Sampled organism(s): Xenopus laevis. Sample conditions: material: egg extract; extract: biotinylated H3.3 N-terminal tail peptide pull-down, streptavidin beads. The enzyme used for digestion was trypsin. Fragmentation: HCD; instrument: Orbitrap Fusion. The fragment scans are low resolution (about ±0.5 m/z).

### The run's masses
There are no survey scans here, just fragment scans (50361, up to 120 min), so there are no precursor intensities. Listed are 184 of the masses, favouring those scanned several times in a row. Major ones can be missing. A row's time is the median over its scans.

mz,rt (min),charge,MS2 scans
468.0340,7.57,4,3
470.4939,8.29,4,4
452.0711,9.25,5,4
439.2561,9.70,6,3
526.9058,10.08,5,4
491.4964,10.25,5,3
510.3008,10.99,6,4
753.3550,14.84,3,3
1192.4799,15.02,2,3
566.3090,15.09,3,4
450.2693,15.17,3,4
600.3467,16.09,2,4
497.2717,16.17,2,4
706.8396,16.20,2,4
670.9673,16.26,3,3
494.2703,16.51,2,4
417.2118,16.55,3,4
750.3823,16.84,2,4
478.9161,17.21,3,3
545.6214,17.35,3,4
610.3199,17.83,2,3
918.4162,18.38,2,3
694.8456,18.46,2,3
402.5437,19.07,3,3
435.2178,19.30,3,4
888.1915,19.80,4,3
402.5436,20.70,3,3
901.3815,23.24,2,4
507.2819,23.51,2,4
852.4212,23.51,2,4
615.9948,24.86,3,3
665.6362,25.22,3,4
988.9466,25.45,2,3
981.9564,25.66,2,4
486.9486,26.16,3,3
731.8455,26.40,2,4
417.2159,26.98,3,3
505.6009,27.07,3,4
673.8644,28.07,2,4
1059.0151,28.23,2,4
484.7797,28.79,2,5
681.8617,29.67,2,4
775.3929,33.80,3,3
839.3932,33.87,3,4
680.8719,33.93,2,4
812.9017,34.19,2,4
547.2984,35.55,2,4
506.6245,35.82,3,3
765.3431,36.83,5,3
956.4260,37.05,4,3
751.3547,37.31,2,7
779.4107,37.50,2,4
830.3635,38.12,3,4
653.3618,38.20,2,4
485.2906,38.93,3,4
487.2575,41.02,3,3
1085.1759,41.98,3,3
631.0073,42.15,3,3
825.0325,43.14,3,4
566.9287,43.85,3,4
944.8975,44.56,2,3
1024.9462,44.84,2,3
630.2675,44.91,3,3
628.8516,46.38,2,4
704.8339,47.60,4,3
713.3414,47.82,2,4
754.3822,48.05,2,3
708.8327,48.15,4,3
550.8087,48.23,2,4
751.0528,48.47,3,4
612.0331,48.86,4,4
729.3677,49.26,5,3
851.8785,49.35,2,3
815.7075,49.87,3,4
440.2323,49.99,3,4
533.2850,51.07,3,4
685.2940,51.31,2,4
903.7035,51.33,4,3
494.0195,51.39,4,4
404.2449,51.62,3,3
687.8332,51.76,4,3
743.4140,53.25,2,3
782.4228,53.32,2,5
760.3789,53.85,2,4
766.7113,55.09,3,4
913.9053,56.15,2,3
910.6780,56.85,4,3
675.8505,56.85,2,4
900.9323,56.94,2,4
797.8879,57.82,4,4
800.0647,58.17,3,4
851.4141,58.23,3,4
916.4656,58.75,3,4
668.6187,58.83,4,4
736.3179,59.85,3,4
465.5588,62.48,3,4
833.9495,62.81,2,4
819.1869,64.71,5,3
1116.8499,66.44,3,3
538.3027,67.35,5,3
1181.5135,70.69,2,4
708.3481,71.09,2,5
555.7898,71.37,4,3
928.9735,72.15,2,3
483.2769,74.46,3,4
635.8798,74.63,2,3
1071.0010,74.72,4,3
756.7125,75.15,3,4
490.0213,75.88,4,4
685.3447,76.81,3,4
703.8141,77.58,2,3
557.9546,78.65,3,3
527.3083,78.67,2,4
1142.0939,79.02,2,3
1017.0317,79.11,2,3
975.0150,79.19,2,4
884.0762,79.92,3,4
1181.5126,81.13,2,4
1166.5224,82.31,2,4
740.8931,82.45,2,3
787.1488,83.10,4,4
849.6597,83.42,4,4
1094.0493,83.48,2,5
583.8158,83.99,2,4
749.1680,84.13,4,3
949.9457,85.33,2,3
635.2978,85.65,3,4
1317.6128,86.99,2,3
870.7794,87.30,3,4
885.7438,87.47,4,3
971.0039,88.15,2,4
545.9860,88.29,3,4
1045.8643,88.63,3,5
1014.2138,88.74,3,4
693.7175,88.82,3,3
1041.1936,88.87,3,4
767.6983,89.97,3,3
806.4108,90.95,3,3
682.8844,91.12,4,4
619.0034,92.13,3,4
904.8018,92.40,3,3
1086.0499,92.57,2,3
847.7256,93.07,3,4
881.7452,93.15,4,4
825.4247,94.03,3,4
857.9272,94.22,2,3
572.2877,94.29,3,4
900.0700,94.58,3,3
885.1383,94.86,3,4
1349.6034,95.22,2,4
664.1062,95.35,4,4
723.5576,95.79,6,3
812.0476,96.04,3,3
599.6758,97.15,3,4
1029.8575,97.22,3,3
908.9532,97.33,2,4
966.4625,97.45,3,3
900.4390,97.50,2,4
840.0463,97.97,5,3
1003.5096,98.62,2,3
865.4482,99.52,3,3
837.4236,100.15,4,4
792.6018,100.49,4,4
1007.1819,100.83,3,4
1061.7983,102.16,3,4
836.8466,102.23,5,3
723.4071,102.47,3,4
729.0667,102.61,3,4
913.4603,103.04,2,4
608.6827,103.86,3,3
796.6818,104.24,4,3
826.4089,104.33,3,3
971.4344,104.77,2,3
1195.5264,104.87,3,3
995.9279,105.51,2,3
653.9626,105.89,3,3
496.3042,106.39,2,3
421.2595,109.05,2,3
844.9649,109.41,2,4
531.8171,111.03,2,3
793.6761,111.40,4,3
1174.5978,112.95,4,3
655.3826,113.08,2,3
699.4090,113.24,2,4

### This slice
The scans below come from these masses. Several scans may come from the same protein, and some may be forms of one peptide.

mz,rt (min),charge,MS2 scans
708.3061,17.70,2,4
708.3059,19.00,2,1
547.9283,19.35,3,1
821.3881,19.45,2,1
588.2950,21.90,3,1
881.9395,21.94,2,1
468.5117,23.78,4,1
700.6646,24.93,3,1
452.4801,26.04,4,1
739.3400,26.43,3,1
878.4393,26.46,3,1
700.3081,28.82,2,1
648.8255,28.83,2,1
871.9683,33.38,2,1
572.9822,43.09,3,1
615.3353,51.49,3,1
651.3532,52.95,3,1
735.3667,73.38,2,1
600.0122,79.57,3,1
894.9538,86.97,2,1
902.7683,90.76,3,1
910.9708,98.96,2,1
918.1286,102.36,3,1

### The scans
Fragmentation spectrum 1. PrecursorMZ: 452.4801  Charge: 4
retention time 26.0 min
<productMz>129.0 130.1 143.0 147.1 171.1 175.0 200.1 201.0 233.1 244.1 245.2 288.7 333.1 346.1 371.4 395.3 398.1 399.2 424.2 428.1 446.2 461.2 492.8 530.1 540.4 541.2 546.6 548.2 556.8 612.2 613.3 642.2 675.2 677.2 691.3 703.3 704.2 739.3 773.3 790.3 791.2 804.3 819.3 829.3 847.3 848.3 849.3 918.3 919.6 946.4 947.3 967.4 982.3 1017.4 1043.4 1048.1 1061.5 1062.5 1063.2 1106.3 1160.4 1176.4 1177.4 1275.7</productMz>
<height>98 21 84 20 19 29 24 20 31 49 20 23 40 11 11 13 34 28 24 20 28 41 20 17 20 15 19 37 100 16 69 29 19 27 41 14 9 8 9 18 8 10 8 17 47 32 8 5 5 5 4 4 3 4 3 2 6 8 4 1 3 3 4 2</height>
Suggested sequence: AVEERDFIGVDDKGTR, 99%
Labelled peaks:
143.0  a2
847.3  y8 or b7
461.2  y4
691.3  y6
333.1  y3
175.0  y1
424.2  y8^2 or b7^2
288.7  y5^2
171.1  b2
790.3  y7
829.3  b7-H2O or y8-H2O
612.2  y11^2
346.1  y6^2
773.3  y7-NH3
791.2  y7 13C
1017.4  b9

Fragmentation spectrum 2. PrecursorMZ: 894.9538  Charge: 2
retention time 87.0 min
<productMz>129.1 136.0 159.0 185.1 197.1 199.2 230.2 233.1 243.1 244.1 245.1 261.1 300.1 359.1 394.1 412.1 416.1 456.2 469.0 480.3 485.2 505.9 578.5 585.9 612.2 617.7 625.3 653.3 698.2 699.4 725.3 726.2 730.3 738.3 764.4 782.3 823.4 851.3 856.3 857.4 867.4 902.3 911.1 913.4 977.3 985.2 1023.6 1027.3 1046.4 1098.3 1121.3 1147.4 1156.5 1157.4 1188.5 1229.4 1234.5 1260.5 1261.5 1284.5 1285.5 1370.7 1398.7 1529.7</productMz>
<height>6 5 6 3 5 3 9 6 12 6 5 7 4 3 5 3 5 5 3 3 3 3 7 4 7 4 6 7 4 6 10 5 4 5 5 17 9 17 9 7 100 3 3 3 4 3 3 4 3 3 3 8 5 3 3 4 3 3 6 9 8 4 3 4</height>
Suggested sequence: RVNEIIMGNEQLMEI, 99%
Labelled peaks:
243.1  y2-H2O
725.3  b6
1284.5  b11
856.3  b7
1285.5  b11 13C
612.2  b5
261.1  y2
129.1  a1
726.2  b6 13C
1156.5  b10
1027.3  b9
913.4  b8
1046.4  y9-H2O
1157.4  b10 13C

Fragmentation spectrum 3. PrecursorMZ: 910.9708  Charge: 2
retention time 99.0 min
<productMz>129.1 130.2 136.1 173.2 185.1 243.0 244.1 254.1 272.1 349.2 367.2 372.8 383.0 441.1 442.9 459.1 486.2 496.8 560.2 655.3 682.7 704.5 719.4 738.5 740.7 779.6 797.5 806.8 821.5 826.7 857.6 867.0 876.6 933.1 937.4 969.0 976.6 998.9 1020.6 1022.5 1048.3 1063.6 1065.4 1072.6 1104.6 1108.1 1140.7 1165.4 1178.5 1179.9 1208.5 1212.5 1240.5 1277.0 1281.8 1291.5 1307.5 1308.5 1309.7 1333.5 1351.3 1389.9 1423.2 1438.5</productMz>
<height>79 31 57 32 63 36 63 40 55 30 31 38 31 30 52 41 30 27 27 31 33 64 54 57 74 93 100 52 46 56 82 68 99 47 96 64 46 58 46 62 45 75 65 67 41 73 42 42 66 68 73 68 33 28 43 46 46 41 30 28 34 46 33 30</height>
Suggested sequence: IASIEEIQAFENELSK, 90%
Labelled peaks:
937.4  y8
129.1  y1-H2O
1178.5  y10
1065.4  y9
185.1  b2
244.1  a3
272.1  b3
719.4  y6
1307.5  y11
1308.5  y11 13C
254.1  b3-H2O
367.2  b4-H2O

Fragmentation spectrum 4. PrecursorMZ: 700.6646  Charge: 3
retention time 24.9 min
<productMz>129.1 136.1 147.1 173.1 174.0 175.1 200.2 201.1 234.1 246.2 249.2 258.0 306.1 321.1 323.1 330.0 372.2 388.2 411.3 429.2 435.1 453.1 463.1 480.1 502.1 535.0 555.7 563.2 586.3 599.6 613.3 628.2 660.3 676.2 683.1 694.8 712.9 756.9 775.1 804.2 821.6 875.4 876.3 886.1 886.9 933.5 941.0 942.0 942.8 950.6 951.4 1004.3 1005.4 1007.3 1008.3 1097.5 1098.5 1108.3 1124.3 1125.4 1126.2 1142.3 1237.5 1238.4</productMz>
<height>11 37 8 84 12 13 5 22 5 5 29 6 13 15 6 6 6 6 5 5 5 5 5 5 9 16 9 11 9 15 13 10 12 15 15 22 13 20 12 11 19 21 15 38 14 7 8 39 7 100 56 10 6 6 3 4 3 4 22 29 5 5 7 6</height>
Suggested sequence: SIEEETRNHEAQIQEMR, 99%
Labelled peaks:
950.6  y15^2
173.1  a2
886.1  y14^2
201.1  b2
694.8  prec-H2O^3
875.4  y7
756.9  y12^2
821.6  y13^2
876.3  y7 13C
676.2  y5
613.3  b10^2
712.9  b12^2
306.1  y2
175.1  y1
563.2  y4
1004.3  y8
628.2  y10^2 or y15-H2O^3
330.0  b3
1005.4  y8 13C
435.1  y3
480.1  b8^2

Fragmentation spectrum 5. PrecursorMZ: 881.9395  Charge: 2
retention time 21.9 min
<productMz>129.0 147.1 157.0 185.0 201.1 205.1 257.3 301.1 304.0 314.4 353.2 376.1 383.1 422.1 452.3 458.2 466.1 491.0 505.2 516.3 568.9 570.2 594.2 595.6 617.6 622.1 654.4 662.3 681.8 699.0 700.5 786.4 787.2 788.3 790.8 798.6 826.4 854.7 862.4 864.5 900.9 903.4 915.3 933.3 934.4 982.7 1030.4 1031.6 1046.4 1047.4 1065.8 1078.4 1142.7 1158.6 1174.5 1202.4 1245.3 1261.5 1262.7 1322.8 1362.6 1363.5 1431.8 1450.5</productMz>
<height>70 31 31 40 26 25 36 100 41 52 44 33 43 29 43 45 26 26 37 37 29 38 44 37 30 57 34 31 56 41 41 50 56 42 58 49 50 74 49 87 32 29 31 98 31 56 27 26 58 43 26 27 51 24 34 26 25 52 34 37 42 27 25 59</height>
Suggested sequence: IAESTSQLAEEEEKAK, 99%
Labelled peaks:
933.3  y8
129.0  y1-H2O
1046.4  y9
681.8  y12^2
1261.5  y11
862.4  y7
1047.4  y9 13C
383.1  b4-H2O
1362.6  y12
185.0  b2
1174.5  y10
157.0  a2
147.1  y1
934.4  y8 13C
1030.4  b10
1363.5  y12 13C
201.1  y2-NH3

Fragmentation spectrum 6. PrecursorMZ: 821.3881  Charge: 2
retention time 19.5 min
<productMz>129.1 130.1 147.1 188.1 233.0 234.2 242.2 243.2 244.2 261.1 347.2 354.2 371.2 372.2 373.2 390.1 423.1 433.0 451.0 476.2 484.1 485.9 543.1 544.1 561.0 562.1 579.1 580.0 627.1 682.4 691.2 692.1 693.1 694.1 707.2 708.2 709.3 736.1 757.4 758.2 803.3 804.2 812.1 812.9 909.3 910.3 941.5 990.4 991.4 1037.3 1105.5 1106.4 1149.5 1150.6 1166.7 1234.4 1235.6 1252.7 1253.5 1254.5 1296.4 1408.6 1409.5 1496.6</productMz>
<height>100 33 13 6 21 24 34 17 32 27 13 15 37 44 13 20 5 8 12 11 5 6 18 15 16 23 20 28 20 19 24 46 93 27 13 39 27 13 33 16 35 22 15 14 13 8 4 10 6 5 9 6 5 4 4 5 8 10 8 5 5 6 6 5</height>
Suggested sequence: MEEFDKEKEELSK, 99%
Labelled peaks:
129.1  y1-H2O
372.2  b3-H2O
261.1  b2
691.2  y11^2
234.2  y2
233.0  a2
627.1  y10^2
390.1  b3
682.4  y11-H2O^2
812.1  prec-H2O^2
347.2  y3
147.1  y1
909.3  b7
373.2  b3-H2O 13C
476.2  y4
1252.7  y10
990.4  y8
1105.5  y9
910.3  b7 13C
1253.5  y10 13C
1235.6  y10-NH3
1106.4  y9 13C
1408.6  b11
991.4  y8 13C
1409.5  b11 13C
1149.5  b9-NH3
1037.3  b8
1166.7  b9
1150.6  b9-NH3 13C

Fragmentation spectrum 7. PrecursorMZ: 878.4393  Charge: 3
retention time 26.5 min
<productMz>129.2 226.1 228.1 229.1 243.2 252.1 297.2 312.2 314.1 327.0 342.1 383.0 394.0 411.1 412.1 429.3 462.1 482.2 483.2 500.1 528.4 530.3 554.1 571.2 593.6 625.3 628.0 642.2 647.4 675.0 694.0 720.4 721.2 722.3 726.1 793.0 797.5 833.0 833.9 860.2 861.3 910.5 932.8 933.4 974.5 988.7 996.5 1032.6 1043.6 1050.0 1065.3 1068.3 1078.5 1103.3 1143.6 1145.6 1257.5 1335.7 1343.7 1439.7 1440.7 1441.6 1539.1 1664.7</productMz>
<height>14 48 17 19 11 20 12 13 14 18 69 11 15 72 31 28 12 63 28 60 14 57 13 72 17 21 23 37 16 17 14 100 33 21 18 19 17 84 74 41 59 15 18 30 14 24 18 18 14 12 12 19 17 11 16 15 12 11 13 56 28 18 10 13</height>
Suggested sequence: (+42.01)-ANNSAAAQAGAPQPAQTGGGVNKPAASGK, 90%
Labelled peaks:
720.4  y16^2
833.0  y18^2
411.1  b4-H2O
571.2  b6
342.1  b3
482.2  b5-H2O
500.1  b5
530.3  y6
1439.7  y16
642.2  b7
1440.7  y16 13C
988.7  b22^2
996.5  y22^2
932.8  y21^2
228.1  b2
1143.6  y13
910.5  y10-H2O
1043.6  b23-H2O^2
314.1  a3
554.1  b6-NH3
1103.3  y25^2

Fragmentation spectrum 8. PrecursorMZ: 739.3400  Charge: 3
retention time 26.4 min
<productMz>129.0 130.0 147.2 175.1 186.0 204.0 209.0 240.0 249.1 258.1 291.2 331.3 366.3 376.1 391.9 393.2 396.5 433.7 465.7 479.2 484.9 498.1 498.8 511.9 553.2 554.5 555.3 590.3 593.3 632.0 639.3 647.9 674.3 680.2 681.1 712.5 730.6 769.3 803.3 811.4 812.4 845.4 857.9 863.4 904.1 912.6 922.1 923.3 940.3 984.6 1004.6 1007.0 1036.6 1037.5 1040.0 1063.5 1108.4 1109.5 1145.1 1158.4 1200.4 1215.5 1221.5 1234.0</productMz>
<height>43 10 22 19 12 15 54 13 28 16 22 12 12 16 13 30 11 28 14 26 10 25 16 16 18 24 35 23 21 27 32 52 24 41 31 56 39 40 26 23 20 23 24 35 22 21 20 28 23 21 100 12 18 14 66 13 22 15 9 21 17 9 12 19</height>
Suggested sequence: HAEQERDELADEISNSTSGK, 99%
Labelled peaks:
1004.6  y18^2
1040.0  y19^2
712.5  b12^2
209.0  b2
647.9  b11^2
129.0  y1-H2O
680.2  y7
769.3  b13^2
433.7  b7^2
479.2  y5
498.1  b8^2
940.3  y17^2
590.3  b10^2
811.4  y15^2
291.2  y3
147.2  y1
1108.4  y11 or b9
593.3  y6
922.1  y9
376.1  b6^2
204.0  y2
240.0  y5^2
1007.0  b18^2
1221.5  y12
186.0  y2-H2O

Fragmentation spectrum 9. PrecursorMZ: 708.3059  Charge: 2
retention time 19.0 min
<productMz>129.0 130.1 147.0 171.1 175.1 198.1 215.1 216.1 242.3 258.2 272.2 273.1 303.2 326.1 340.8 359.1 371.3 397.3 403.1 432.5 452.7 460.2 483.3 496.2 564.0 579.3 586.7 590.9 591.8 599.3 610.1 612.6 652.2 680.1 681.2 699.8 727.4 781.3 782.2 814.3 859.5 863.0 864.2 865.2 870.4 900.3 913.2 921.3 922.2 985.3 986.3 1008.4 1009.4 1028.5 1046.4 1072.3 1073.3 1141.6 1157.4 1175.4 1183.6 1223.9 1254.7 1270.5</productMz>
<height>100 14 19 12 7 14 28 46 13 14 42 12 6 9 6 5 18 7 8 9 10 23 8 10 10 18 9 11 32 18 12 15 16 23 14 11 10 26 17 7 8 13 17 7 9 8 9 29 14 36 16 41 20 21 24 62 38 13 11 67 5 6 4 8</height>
Suggested sequence: GASQSGM(+15.99)TGYGMPR, 99%
Labelled peaks:
129.0  b2
1072.3  y10
216.1  b3
272.2  y2
1073.3  y10 13C
985.3  y9
591.8  y11-H2O^2
781.3  y7
460.2  y4
680.1  y6 or y13^2
782.2  y7 13C
986.3  y9 13C
198.1  b3-H2O
326.1  b4-H2O
1270.5  y12-NH3
403.1  y3 or a5
175.1  y1

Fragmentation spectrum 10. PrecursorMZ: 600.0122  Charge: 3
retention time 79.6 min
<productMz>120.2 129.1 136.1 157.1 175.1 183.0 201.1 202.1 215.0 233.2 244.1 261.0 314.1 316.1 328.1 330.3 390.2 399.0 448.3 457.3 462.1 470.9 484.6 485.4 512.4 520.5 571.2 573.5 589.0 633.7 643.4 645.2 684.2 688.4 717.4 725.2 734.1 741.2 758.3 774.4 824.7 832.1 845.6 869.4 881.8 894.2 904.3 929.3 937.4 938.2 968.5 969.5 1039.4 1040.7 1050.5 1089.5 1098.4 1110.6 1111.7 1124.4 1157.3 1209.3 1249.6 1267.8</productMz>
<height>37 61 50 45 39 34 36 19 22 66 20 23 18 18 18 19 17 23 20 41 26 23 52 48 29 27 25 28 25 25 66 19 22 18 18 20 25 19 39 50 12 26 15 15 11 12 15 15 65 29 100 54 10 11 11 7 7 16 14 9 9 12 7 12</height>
Suggested sequence: SPFTVGVAAPLDLNKIR, 99%
Labelled peaks:
968.5  y8
643.4  y5
969.5  y8 13C
484.6  y8^2
157.1  a2 or y1-H2O
175.1  y1
758.3  y6
520.5  y9^2 or b11^2
734.1  y14^2
571.2  b6-H2O or y16^3
633.7  y12^2
688.4  b7
314.1  b3-H2O
1110.6  y10
1111.7  y10 13C
1039.4  y9
1249.6  y12-NH3

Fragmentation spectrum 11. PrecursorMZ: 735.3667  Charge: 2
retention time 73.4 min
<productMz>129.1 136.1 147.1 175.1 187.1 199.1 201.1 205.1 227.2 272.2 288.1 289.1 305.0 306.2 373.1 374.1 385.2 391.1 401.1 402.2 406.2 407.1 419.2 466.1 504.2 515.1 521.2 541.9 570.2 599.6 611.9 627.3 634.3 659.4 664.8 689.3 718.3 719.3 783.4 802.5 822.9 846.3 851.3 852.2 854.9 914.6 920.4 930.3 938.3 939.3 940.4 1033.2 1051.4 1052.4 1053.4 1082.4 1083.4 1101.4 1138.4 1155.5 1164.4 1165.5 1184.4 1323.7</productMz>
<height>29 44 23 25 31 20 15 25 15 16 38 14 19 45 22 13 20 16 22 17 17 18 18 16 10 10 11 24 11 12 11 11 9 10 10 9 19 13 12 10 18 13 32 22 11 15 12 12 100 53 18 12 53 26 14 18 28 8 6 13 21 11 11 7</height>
Suggested sequence: FGTLLSGSWDTTGK, 99%
Labelled peaks:
938.3  y9
1051.4  y10
939.3  y9 13C
306.2  b3
288.1  b3-H2O or y3-NH3
851.3  y8
187.1  b2-H2O
129.1  y1-H2O
1052.4  y10 13C
205.1  b2
147.1  y1
401.1  b4-H2O
852.2  y8 13C
1164.4  y11
305.0  y3
419.2  b4
406.2  y4
391.1  a4
920.4  y9-H2O
521.2  y5
504.2  a5 or y5-NH3
689.3  y6-H2O
1323.7  b13

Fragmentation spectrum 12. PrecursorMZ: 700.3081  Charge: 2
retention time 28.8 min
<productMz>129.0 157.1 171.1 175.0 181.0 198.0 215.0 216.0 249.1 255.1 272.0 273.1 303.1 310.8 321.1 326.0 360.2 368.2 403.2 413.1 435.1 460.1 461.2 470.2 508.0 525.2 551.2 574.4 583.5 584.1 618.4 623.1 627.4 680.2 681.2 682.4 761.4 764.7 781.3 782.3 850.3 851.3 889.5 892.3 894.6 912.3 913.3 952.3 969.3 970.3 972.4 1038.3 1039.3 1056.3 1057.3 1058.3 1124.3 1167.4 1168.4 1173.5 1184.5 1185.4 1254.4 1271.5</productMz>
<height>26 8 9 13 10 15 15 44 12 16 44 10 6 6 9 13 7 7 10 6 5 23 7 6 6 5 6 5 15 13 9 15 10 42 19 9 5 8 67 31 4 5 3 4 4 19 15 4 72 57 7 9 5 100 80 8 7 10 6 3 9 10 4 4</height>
Compared with scan 9, the neutral mass is about 16.00 Da lighter. The peaks in common include that scan's b2, b3, y1, y2, y4 and y7. Shifted by that mass: that scan's y9 to 969.3, y10 to 1056.3.
Suggested sequence: GASQSGMTGYGMPR, 99%
Labelled peaks:
1056.3  y10
1057.3  y10 13C
969.3  y9
781.3  y7
970.3  y9 13C
216.0  b3
272.0  y2
680.2  y6
782.3  y7 13C
129.0  b2
460.1  y4
912.3  y8
681.2  y6 13C
255.1  y2-NH3
198.0  b3-H2O
623.1  y5
175.0  y1
326.0  b4-H2O
403.2  y3
627.4  y12-H2O^2
1167.4  y11-NH3
1184.5  y11
1038.3  y10-H2O
157.1  y1-H2O
461.2  y4 13C
470.2  b6-H2O
413.1  b5-H2O
1168.4  y11-NH3 13C
1271.5  y12
952.3  y9-NH3
1254.4  y12-NH3

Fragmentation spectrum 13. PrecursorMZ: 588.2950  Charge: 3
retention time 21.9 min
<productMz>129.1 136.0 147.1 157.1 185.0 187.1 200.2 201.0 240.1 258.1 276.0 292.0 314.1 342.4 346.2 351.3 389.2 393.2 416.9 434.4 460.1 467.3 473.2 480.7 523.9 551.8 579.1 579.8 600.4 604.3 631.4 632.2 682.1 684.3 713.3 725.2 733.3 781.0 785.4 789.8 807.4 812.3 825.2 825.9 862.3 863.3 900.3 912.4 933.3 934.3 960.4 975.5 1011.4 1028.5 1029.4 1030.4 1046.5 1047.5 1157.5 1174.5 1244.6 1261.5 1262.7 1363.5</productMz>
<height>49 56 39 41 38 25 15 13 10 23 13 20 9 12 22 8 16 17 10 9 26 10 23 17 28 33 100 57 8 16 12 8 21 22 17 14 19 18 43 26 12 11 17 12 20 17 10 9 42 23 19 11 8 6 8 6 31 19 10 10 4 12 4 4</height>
Same neutral mass as scan 5, at another charge and at about the same time. Recurring here: that scan's b2, y1, y7, y8, y9, y10, y11 and y12^2.
Suggested sequence: IAESTSQLAEEEEKAK, 99%
Labelled peaks:
129.1  y1-H2O
933.3  y8
157.1  a2
147.1  y1
185.0  b2
1046.5  y9
523.9  y9^2
789.8  y14^2
934.3  y8 13C
346.2  y3
682.1  y12^2
862.3  y7
1047.5  y9 13C
733.3  y6
825.2  y15^2
604.3  y5
725.2  y13^2
631.4  y11^2
1261.5  y11
467.3  y8^2
1157.5  y10-NH3
1174.5  y10
314.1  b3
1029.4  y9-NH3
1028.5  y9-H2O
1244.6  y11-NH3
1262.7  y11 13C

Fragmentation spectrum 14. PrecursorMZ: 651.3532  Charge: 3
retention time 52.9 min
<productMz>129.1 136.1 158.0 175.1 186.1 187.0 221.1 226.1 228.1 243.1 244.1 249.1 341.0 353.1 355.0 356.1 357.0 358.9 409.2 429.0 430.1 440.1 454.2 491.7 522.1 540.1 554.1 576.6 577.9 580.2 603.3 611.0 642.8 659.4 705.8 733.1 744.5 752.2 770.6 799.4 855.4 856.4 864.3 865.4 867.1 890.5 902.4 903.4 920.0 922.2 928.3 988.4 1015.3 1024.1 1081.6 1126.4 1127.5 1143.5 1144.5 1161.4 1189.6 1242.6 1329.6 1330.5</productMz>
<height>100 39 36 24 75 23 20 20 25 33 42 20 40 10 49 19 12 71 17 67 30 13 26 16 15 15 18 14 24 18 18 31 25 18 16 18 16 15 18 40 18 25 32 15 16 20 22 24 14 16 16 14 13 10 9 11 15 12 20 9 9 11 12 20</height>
Suggested sequence: NAGLGPLSVQITDQEGKPK, 99%
Labelled peaks:
129.1  y1-H2O
186.1  b2
244.1  y2
799.4  y15^2
158.0  a2
243.1  b3
903.4  b18^2
902.4  y8
226.1  y2-H2O or b3-NH3
770.6  y14^2
855.4  y16^2 or b17^2
576.6  b12^2
1143.5  y10
1329.6  y12
1242.6  y11

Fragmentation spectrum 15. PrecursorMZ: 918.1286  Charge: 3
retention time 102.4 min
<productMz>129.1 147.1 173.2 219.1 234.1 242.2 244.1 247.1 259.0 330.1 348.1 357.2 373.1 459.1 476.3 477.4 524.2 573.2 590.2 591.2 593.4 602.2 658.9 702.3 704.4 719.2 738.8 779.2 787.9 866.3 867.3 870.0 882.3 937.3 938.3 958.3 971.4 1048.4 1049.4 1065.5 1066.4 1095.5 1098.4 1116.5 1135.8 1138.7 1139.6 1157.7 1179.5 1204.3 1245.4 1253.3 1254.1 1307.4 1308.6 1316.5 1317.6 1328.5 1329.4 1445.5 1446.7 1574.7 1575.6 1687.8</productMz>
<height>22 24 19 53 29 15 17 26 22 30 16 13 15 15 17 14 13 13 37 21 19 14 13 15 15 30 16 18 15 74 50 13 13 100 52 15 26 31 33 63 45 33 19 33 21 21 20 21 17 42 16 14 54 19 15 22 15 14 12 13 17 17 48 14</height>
Against scan 3, this peptide measures about 931.44 Da heavier. Shared peaks include scan 3's y6, y8 and y9. Moved by the same mass: that scan's b2 to 1116.5 (b10 here).
Suggested sequence: VFTESPDRIASIEEIQAFENELSK, 99%
Labelled peaks:
937.3  y8
866.3  y7
1065.5  y9
1254.1  y22^2
219.1  a2
938.3  y8 13C
867.3  y7 13C
1066.4  y9 13C
590.2  y5
1116.5  b10
1095.5  y19^2
1048.4  y9-NH3
719.2  y6
330.1  b3-H2O or y3-NH3
234.1  y2
247.1  b2
147.1  y1
1316.5  b12
129.1  y1-H2O
1138.7  y20^2
1098.4  b10-H2O
476.3  y4
1574.7  b14
348.1  b3
787.9  b14^2
702.3  y6-NH3
1317.6  b12 13C
459.1  b4-H2O or y4-NH3
602.2  b11^2
1687.8  b15
658.9  b12^2
573.2  y5-NH3

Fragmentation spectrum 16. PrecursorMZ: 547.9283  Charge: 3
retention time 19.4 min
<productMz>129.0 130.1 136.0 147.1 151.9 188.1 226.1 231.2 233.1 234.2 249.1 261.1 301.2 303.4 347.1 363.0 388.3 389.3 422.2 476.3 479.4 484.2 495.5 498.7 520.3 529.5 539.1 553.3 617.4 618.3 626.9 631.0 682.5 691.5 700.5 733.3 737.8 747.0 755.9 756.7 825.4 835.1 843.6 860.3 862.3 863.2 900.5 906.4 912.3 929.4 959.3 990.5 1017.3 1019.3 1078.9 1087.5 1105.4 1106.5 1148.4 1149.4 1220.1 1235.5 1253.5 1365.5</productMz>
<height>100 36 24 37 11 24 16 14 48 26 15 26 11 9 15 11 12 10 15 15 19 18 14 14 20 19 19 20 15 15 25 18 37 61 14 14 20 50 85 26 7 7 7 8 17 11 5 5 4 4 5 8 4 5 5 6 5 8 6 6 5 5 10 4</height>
The same neutral mass as scan 6, at another charge and at about the same time. Recurring here: that scan's b2, y1, y3, y4, y8, y9, y10^2 and y11^2.
Suggested sequence: MEEFDKEKEELSK, 99%
Labelled peaks:
129.0  y1-H2O
755.9  y12^2
691.5  y11^2
747.0  y12-H2O^2
233.1  a2
147.1  y1
682.5  y11-H2O^2
261.1  b2
626.9  y10^2
553.3  y9^2
862.3  y7
347.1  y3
476.3  y4
733.3  y6
863.2  y7 13C
303.4  y5^2
990.5  y8
1087.5  y9-H2O
1148.4  b9-H2O
1105.4  y9
1235.5  y10-NH3
1019.3  b8-H2O

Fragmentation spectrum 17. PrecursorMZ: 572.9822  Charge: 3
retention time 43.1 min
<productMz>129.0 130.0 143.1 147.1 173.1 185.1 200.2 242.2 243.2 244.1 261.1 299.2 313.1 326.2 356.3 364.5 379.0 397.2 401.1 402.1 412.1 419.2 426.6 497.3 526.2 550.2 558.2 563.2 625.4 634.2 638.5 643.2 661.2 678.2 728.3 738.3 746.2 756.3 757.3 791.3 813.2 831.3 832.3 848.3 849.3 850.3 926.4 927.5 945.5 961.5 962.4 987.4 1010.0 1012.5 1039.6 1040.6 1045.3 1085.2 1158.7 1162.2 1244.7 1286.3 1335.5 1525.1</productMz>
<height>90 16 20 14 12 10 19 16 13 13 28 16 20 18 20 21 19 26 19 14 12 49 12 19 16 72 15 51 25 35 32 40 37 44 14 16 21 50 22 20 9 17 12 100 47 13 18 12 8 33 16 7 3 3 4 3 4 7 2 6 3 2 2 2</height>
Suggested sequence: LKEGQSIIGLQMGTNK, 99%
Labelled peaks:
848.3  y8
129.0  y1-H2O
550.2  y5
756.3  b7
419.2  y4
849.3  y8 13C
678.2  y6
643.2  b6
661.2  y6-NH3
961.5  y9
261.1  y2
757.3  b7 13C
791.3  y7
379.0  b7^2
401.1  y4-H2O
926.4  b9
831.3  y8-NH3
738.3  y14^2 or b7-H2O
242.2  b2
962.4  y9 13C
728.3  a7
147.1  y1
244.1  y2-NH3
832.3  y8-NH3 13C
426.6  b8-NH3^2 or b8-H2O^2
927.5  b9 13C
1039.6  b10
1040.6  b10 13C

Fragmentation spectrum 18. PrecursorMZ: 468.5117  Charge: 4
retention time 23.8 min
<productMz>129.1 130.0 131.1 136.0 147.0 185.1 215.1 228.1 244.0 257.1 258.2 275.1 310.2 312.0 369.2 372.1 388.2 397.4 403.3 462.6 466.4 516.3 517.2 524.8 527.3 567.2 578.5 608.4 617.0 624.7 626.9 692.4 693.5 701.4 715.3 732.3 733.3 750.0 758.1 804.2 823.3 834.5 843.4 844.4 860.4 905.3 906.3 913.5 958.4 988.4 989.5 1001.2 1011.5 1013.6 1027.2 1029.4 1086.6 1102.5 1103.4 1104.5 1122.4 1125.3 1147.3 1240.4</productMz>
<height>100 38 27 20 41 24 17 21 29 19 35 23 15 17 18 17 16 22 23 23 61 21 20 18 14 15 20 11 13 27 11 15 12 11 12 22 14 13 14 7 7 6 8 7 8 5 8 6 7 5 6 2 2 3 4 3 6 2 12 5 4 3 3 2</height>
Suggested sequence: no peptide assigned

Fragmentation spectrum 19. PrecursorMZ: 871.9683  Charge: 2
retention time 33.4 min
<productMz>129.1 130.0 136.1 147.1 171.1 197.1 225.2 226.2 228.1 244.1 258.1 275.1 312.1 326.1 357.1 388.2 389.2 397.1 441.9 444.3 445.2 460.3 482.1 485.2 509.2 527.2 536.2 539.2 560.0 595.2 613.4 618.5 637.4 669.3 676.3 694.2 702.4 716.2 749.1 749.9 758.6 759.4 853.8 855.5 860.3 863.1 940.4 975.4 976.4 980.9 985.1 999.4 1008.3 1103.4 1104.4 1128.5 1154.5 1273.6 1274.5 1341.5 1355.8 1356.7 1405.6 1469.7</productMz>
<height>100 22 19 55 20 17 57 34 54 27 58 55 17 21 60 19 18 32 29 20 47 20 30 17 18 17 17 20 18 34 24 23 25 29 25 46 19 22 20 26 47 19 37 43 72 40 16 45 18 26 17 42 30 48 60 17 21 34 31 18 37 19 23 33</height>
Suggested sequence: LNELGLKDGAQSEIQK, 85%; else LNELGLKDAAQSDIQK, 15%
Labelled peaks (best match):
129.1  y1-H2O
860.3  y8
357.1  b3
258.1  y2-NH3
275.1  y2
147.1  y1
228.1  b2
1103.4  y10
758.6  y14^2
694.2  y13^2
975.4  y9
863.1  prec-H2O^2
1273.6  y12
1274.5  y12 13C
637.4  y12^2
388.2  y3
976.4  y9 13C
509.2  b5-H2O
527.2  b5
940.4  b9

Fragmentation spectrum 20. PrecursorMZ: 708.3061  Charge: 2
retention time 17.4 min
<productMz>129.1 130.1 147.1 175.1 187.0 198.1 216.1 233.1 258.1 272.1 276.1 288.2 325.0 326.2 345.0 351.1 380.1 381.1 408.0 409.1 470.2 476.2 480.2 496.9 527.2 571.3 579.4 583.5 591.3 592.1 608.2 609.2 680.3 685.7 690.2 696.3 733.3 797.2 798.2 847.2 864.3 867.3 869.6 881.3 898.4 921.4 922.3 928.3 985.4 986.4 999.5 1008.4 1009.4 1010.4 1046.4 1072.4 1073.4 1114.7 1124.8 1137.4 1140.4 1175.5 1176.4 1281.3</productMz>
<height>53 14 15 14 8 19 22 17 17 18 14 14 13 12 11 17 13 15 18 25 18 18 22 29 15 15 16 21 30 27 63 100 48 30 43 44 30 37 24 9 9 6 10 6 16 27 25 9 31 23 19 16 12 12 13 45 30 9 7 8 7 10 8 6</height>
The same precursor as scan 9, but 2 min earlier. A modification may sit on another residue here, which would move the fragments between the two sites. Shared peaks include scan 9's b2, b3, y1, y2, y9 and y10.
Suggested sequence: GASQSGMTGYGM(+15.99)PR, 98%
Labelled peaks:
129.1  b2
1072.4  y10
696.3  y6
797.2  y7
985.4  y9
1073.4  y10 13C
798.2  y7 13C
986.4  y9 13C
216.1  b3
198.1  b3-H2O
272.1  y2
470.2  b6-H2O
476.2  y4
175.1  y1
928.3  y8

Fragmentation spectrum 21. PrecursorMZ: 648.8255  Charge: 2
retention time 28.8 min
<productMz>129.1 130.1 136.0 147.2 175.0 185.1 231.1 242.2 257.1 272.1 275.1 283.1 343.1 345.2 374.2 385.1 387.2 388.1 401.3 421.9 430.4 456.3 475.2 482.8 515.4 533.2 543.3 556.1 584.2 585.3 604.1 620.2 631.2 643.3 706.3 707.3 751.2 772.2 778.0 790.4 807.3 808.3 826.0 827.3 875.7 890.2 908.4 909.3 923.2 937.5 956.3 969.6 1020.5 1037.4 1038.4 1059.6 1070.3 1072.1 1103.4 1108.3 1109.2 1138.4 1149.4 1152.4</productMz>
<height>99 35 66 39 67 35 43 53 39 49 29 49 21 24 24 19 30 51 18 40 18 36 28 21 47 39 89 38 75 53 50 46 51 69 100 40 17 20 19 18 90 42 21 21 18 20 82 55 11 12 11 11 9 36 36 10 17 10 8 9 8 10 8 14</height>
Suggested sequence: ASTETTYSALPR, 99%
Labelled peaks:
706.3  y6
807.3  y7
543.3  y5
908.4  y8
175.0  y1
136.0  imm. Y
909.3  y8 13C
272.1  y2
808.3  y7 13C
707.3  y6 13C
1037.4  y9
456.3  y4
385.1  y3
790.4  y7-NH3
1138.4  y10
1020.5  y9-NH3

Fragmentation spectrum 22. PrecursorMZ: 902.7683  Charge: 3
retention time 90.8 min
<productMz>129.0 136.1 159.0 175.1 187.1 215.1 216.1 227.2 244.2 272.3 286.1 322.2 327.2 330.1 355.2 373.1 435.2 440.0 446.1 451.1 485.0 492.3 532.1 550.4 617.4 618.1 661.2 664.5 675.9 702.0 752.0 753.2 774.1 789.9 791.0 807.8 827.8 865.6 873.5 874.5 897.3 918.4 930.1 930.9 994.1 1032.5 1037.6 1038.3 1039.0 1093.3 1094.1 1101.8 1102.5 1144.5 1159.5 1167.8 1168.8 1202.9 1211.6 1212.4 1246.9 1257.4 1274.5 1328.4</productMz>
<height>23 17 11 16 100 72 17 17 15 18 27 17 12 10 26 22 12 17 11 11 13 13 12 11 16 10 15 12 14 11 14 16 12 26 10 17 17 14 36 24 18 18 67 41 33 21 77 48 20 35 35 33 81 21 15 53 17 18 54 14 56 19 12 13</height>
Suggested sequence: DVASMESQLQDTQELLQEETRQK, 99%
Labelled peaks:
187.1  a2
1102.5  y18^2
1037.6  y17^2
215.1  b2
930.1  y15^2
1246.9  y21^2
1211.6  y20^2
1167.8  y19^2
873.5  y14^2
994.1  y16^2
286.1  b3
355.2  b4-H2O
129.0  y1-H2O
373.1  b4
1144.5  y9
918.4  y7
807.8  y20^3
661.2  y5
752.0  y12^2
532.1  y4

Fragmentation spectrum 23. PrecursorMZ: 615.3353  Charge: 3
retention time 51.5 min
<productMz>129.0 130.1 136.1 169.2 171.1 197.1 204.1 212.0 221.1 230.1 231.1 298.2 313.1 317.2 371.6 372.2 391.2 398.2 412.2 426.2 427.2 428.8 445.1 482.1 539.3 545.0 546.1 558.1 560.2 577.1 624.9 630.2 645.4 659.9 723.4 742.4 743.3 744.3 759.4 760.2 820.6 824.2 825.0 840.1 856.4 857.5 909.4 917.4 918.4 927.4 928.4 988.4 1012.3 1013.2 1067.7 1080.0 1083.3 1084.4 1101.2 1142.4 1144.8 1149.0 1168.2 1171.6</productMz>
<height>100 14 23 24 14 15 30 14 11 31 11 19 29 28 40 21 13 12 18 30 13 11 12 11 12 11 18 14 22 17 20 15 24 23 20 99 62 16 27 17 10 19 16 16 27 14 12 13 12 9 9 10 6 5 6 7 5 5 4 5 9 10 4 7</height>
Suggested sequence: TKPVTFDQANPSQILGK, 99%
Labelled peaks:
129.0  y1-H2O
742.4  y7
743.3  y7 13C
371.6  y7^2
230.1  b2
204.1  y2
426.2  b4
317.2  y3
759.4  y14^2
856.4  y8
645.4  y6
412.2  y4-H2O
857.5  y8 13C
212.0  b2-H2O
917.4  b8
428.8  y8^2
988.4  b9
927.4  y9
1171.6  a11

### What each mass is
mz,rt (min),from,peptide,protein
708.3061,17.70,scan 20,GASQSGMTGYGM(+15.99)PR,tagln2.L
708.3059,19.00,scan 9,GASQSGM(+15.99)TGYGMPR,tagln2.L
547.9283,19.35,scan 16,MEEFDKEKEELSK,cdc37.S
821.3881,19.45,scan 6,MEEFDKEKEELSK,cdc37.S
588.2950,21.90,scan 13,IAESTSQLAEEEEKAK,myh10.S
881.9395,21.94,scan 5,IAESTSQLAEEEEKAK,myh10.S
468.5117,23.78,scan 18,unlabelled,-
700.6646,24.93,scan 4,SIEEETRNHEAQIQEMR,myh10.S
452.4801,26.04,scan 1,AVEERDFIGVDDKGTR,eif2b3.L
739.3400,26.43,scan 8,HAEQERDELADEISNSTSGK,myh10.S
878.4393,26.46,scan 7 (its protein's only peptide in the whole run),(+42.01)-ANNSAAAQAGAPQPAQTGGGVNKPAASGK,prpf38b.L (rests on one peptide)
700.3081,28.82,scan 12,GASQSGMTGYGMPR,tagln2.L
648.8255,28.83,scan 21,ASTETTYSALPR,flnb.L
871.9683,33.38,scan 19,LNELGLKDGAQSEIQK,cdc37.S
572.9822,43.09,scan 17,LKEGQSIIGLQMGTNK,tagln2.L
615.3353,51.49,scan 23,TKPVTFDQANPSQILGK,plaa
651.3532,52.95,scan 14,NAGLGPLSVQITDQEGKPK,flnb.L
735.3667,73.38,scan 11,FGTLLSGSWDTTGK,plaa
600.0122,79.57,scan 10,SPFTVGVAAPLDLNKIR,flnb.L
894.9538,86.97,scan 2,RVNEIIMGNEQLMEI,eif2b3.L
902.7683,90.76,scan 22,DVASMESQLQDTQELLQEETRQK,myh10.S
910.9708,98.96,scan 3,IASIEEIQAFENELSK,plaa
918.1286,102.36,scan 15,VFTESPDRIASIEEIQAFENELSK,plaa

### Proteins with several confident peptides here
- Scans 1 and 2: 2 peptides of Translation initiation factor eIF2B subunit gamma (eif2b3.L, A0A8J1MVN3). These scans cover residues 160-175 and 448-462 of its 462 residues.
- Scans 3, 11, 15 and 23: 4 peptides of Phospholipase A-2-activating protein (plaa, Q6GM65). These scans cover residues 129-142, 302-325 and 542-558 of its 799 residues.
- Scans 4, 5, 8, 13 and 22: 4 peptides of Myosin, heavy chain 10, Non-muscle S homeolog isoform X1 (myh10.S, A0A1L8EN71). These scans cover residues 1024-1039, 1198-1214, 1325-1347 and 1721-1740 of its 1993 residues.
- Scans 6, 16 and 19: 2 peptides of Hsp90 co-chaperone Cdc37 (cdc37.S, Q8AVN8). These scans cover residues 40-52 and 68-83 of its 371 residues.
- Scans 9, 12, 17 and 20: 2 peptides of Transgelin (tagln2.L, A0A1L8FCQ5). These scans cover residues 165-194 of its 197 residues.
- Scans 10, 14 and 21: 3 peptides of Filamin-B isoform X1 (flnb.L, A0A8J0TYC4). These scans cover residues 933-949, 1577-1595 and 2527-2538 of its 2633 residues.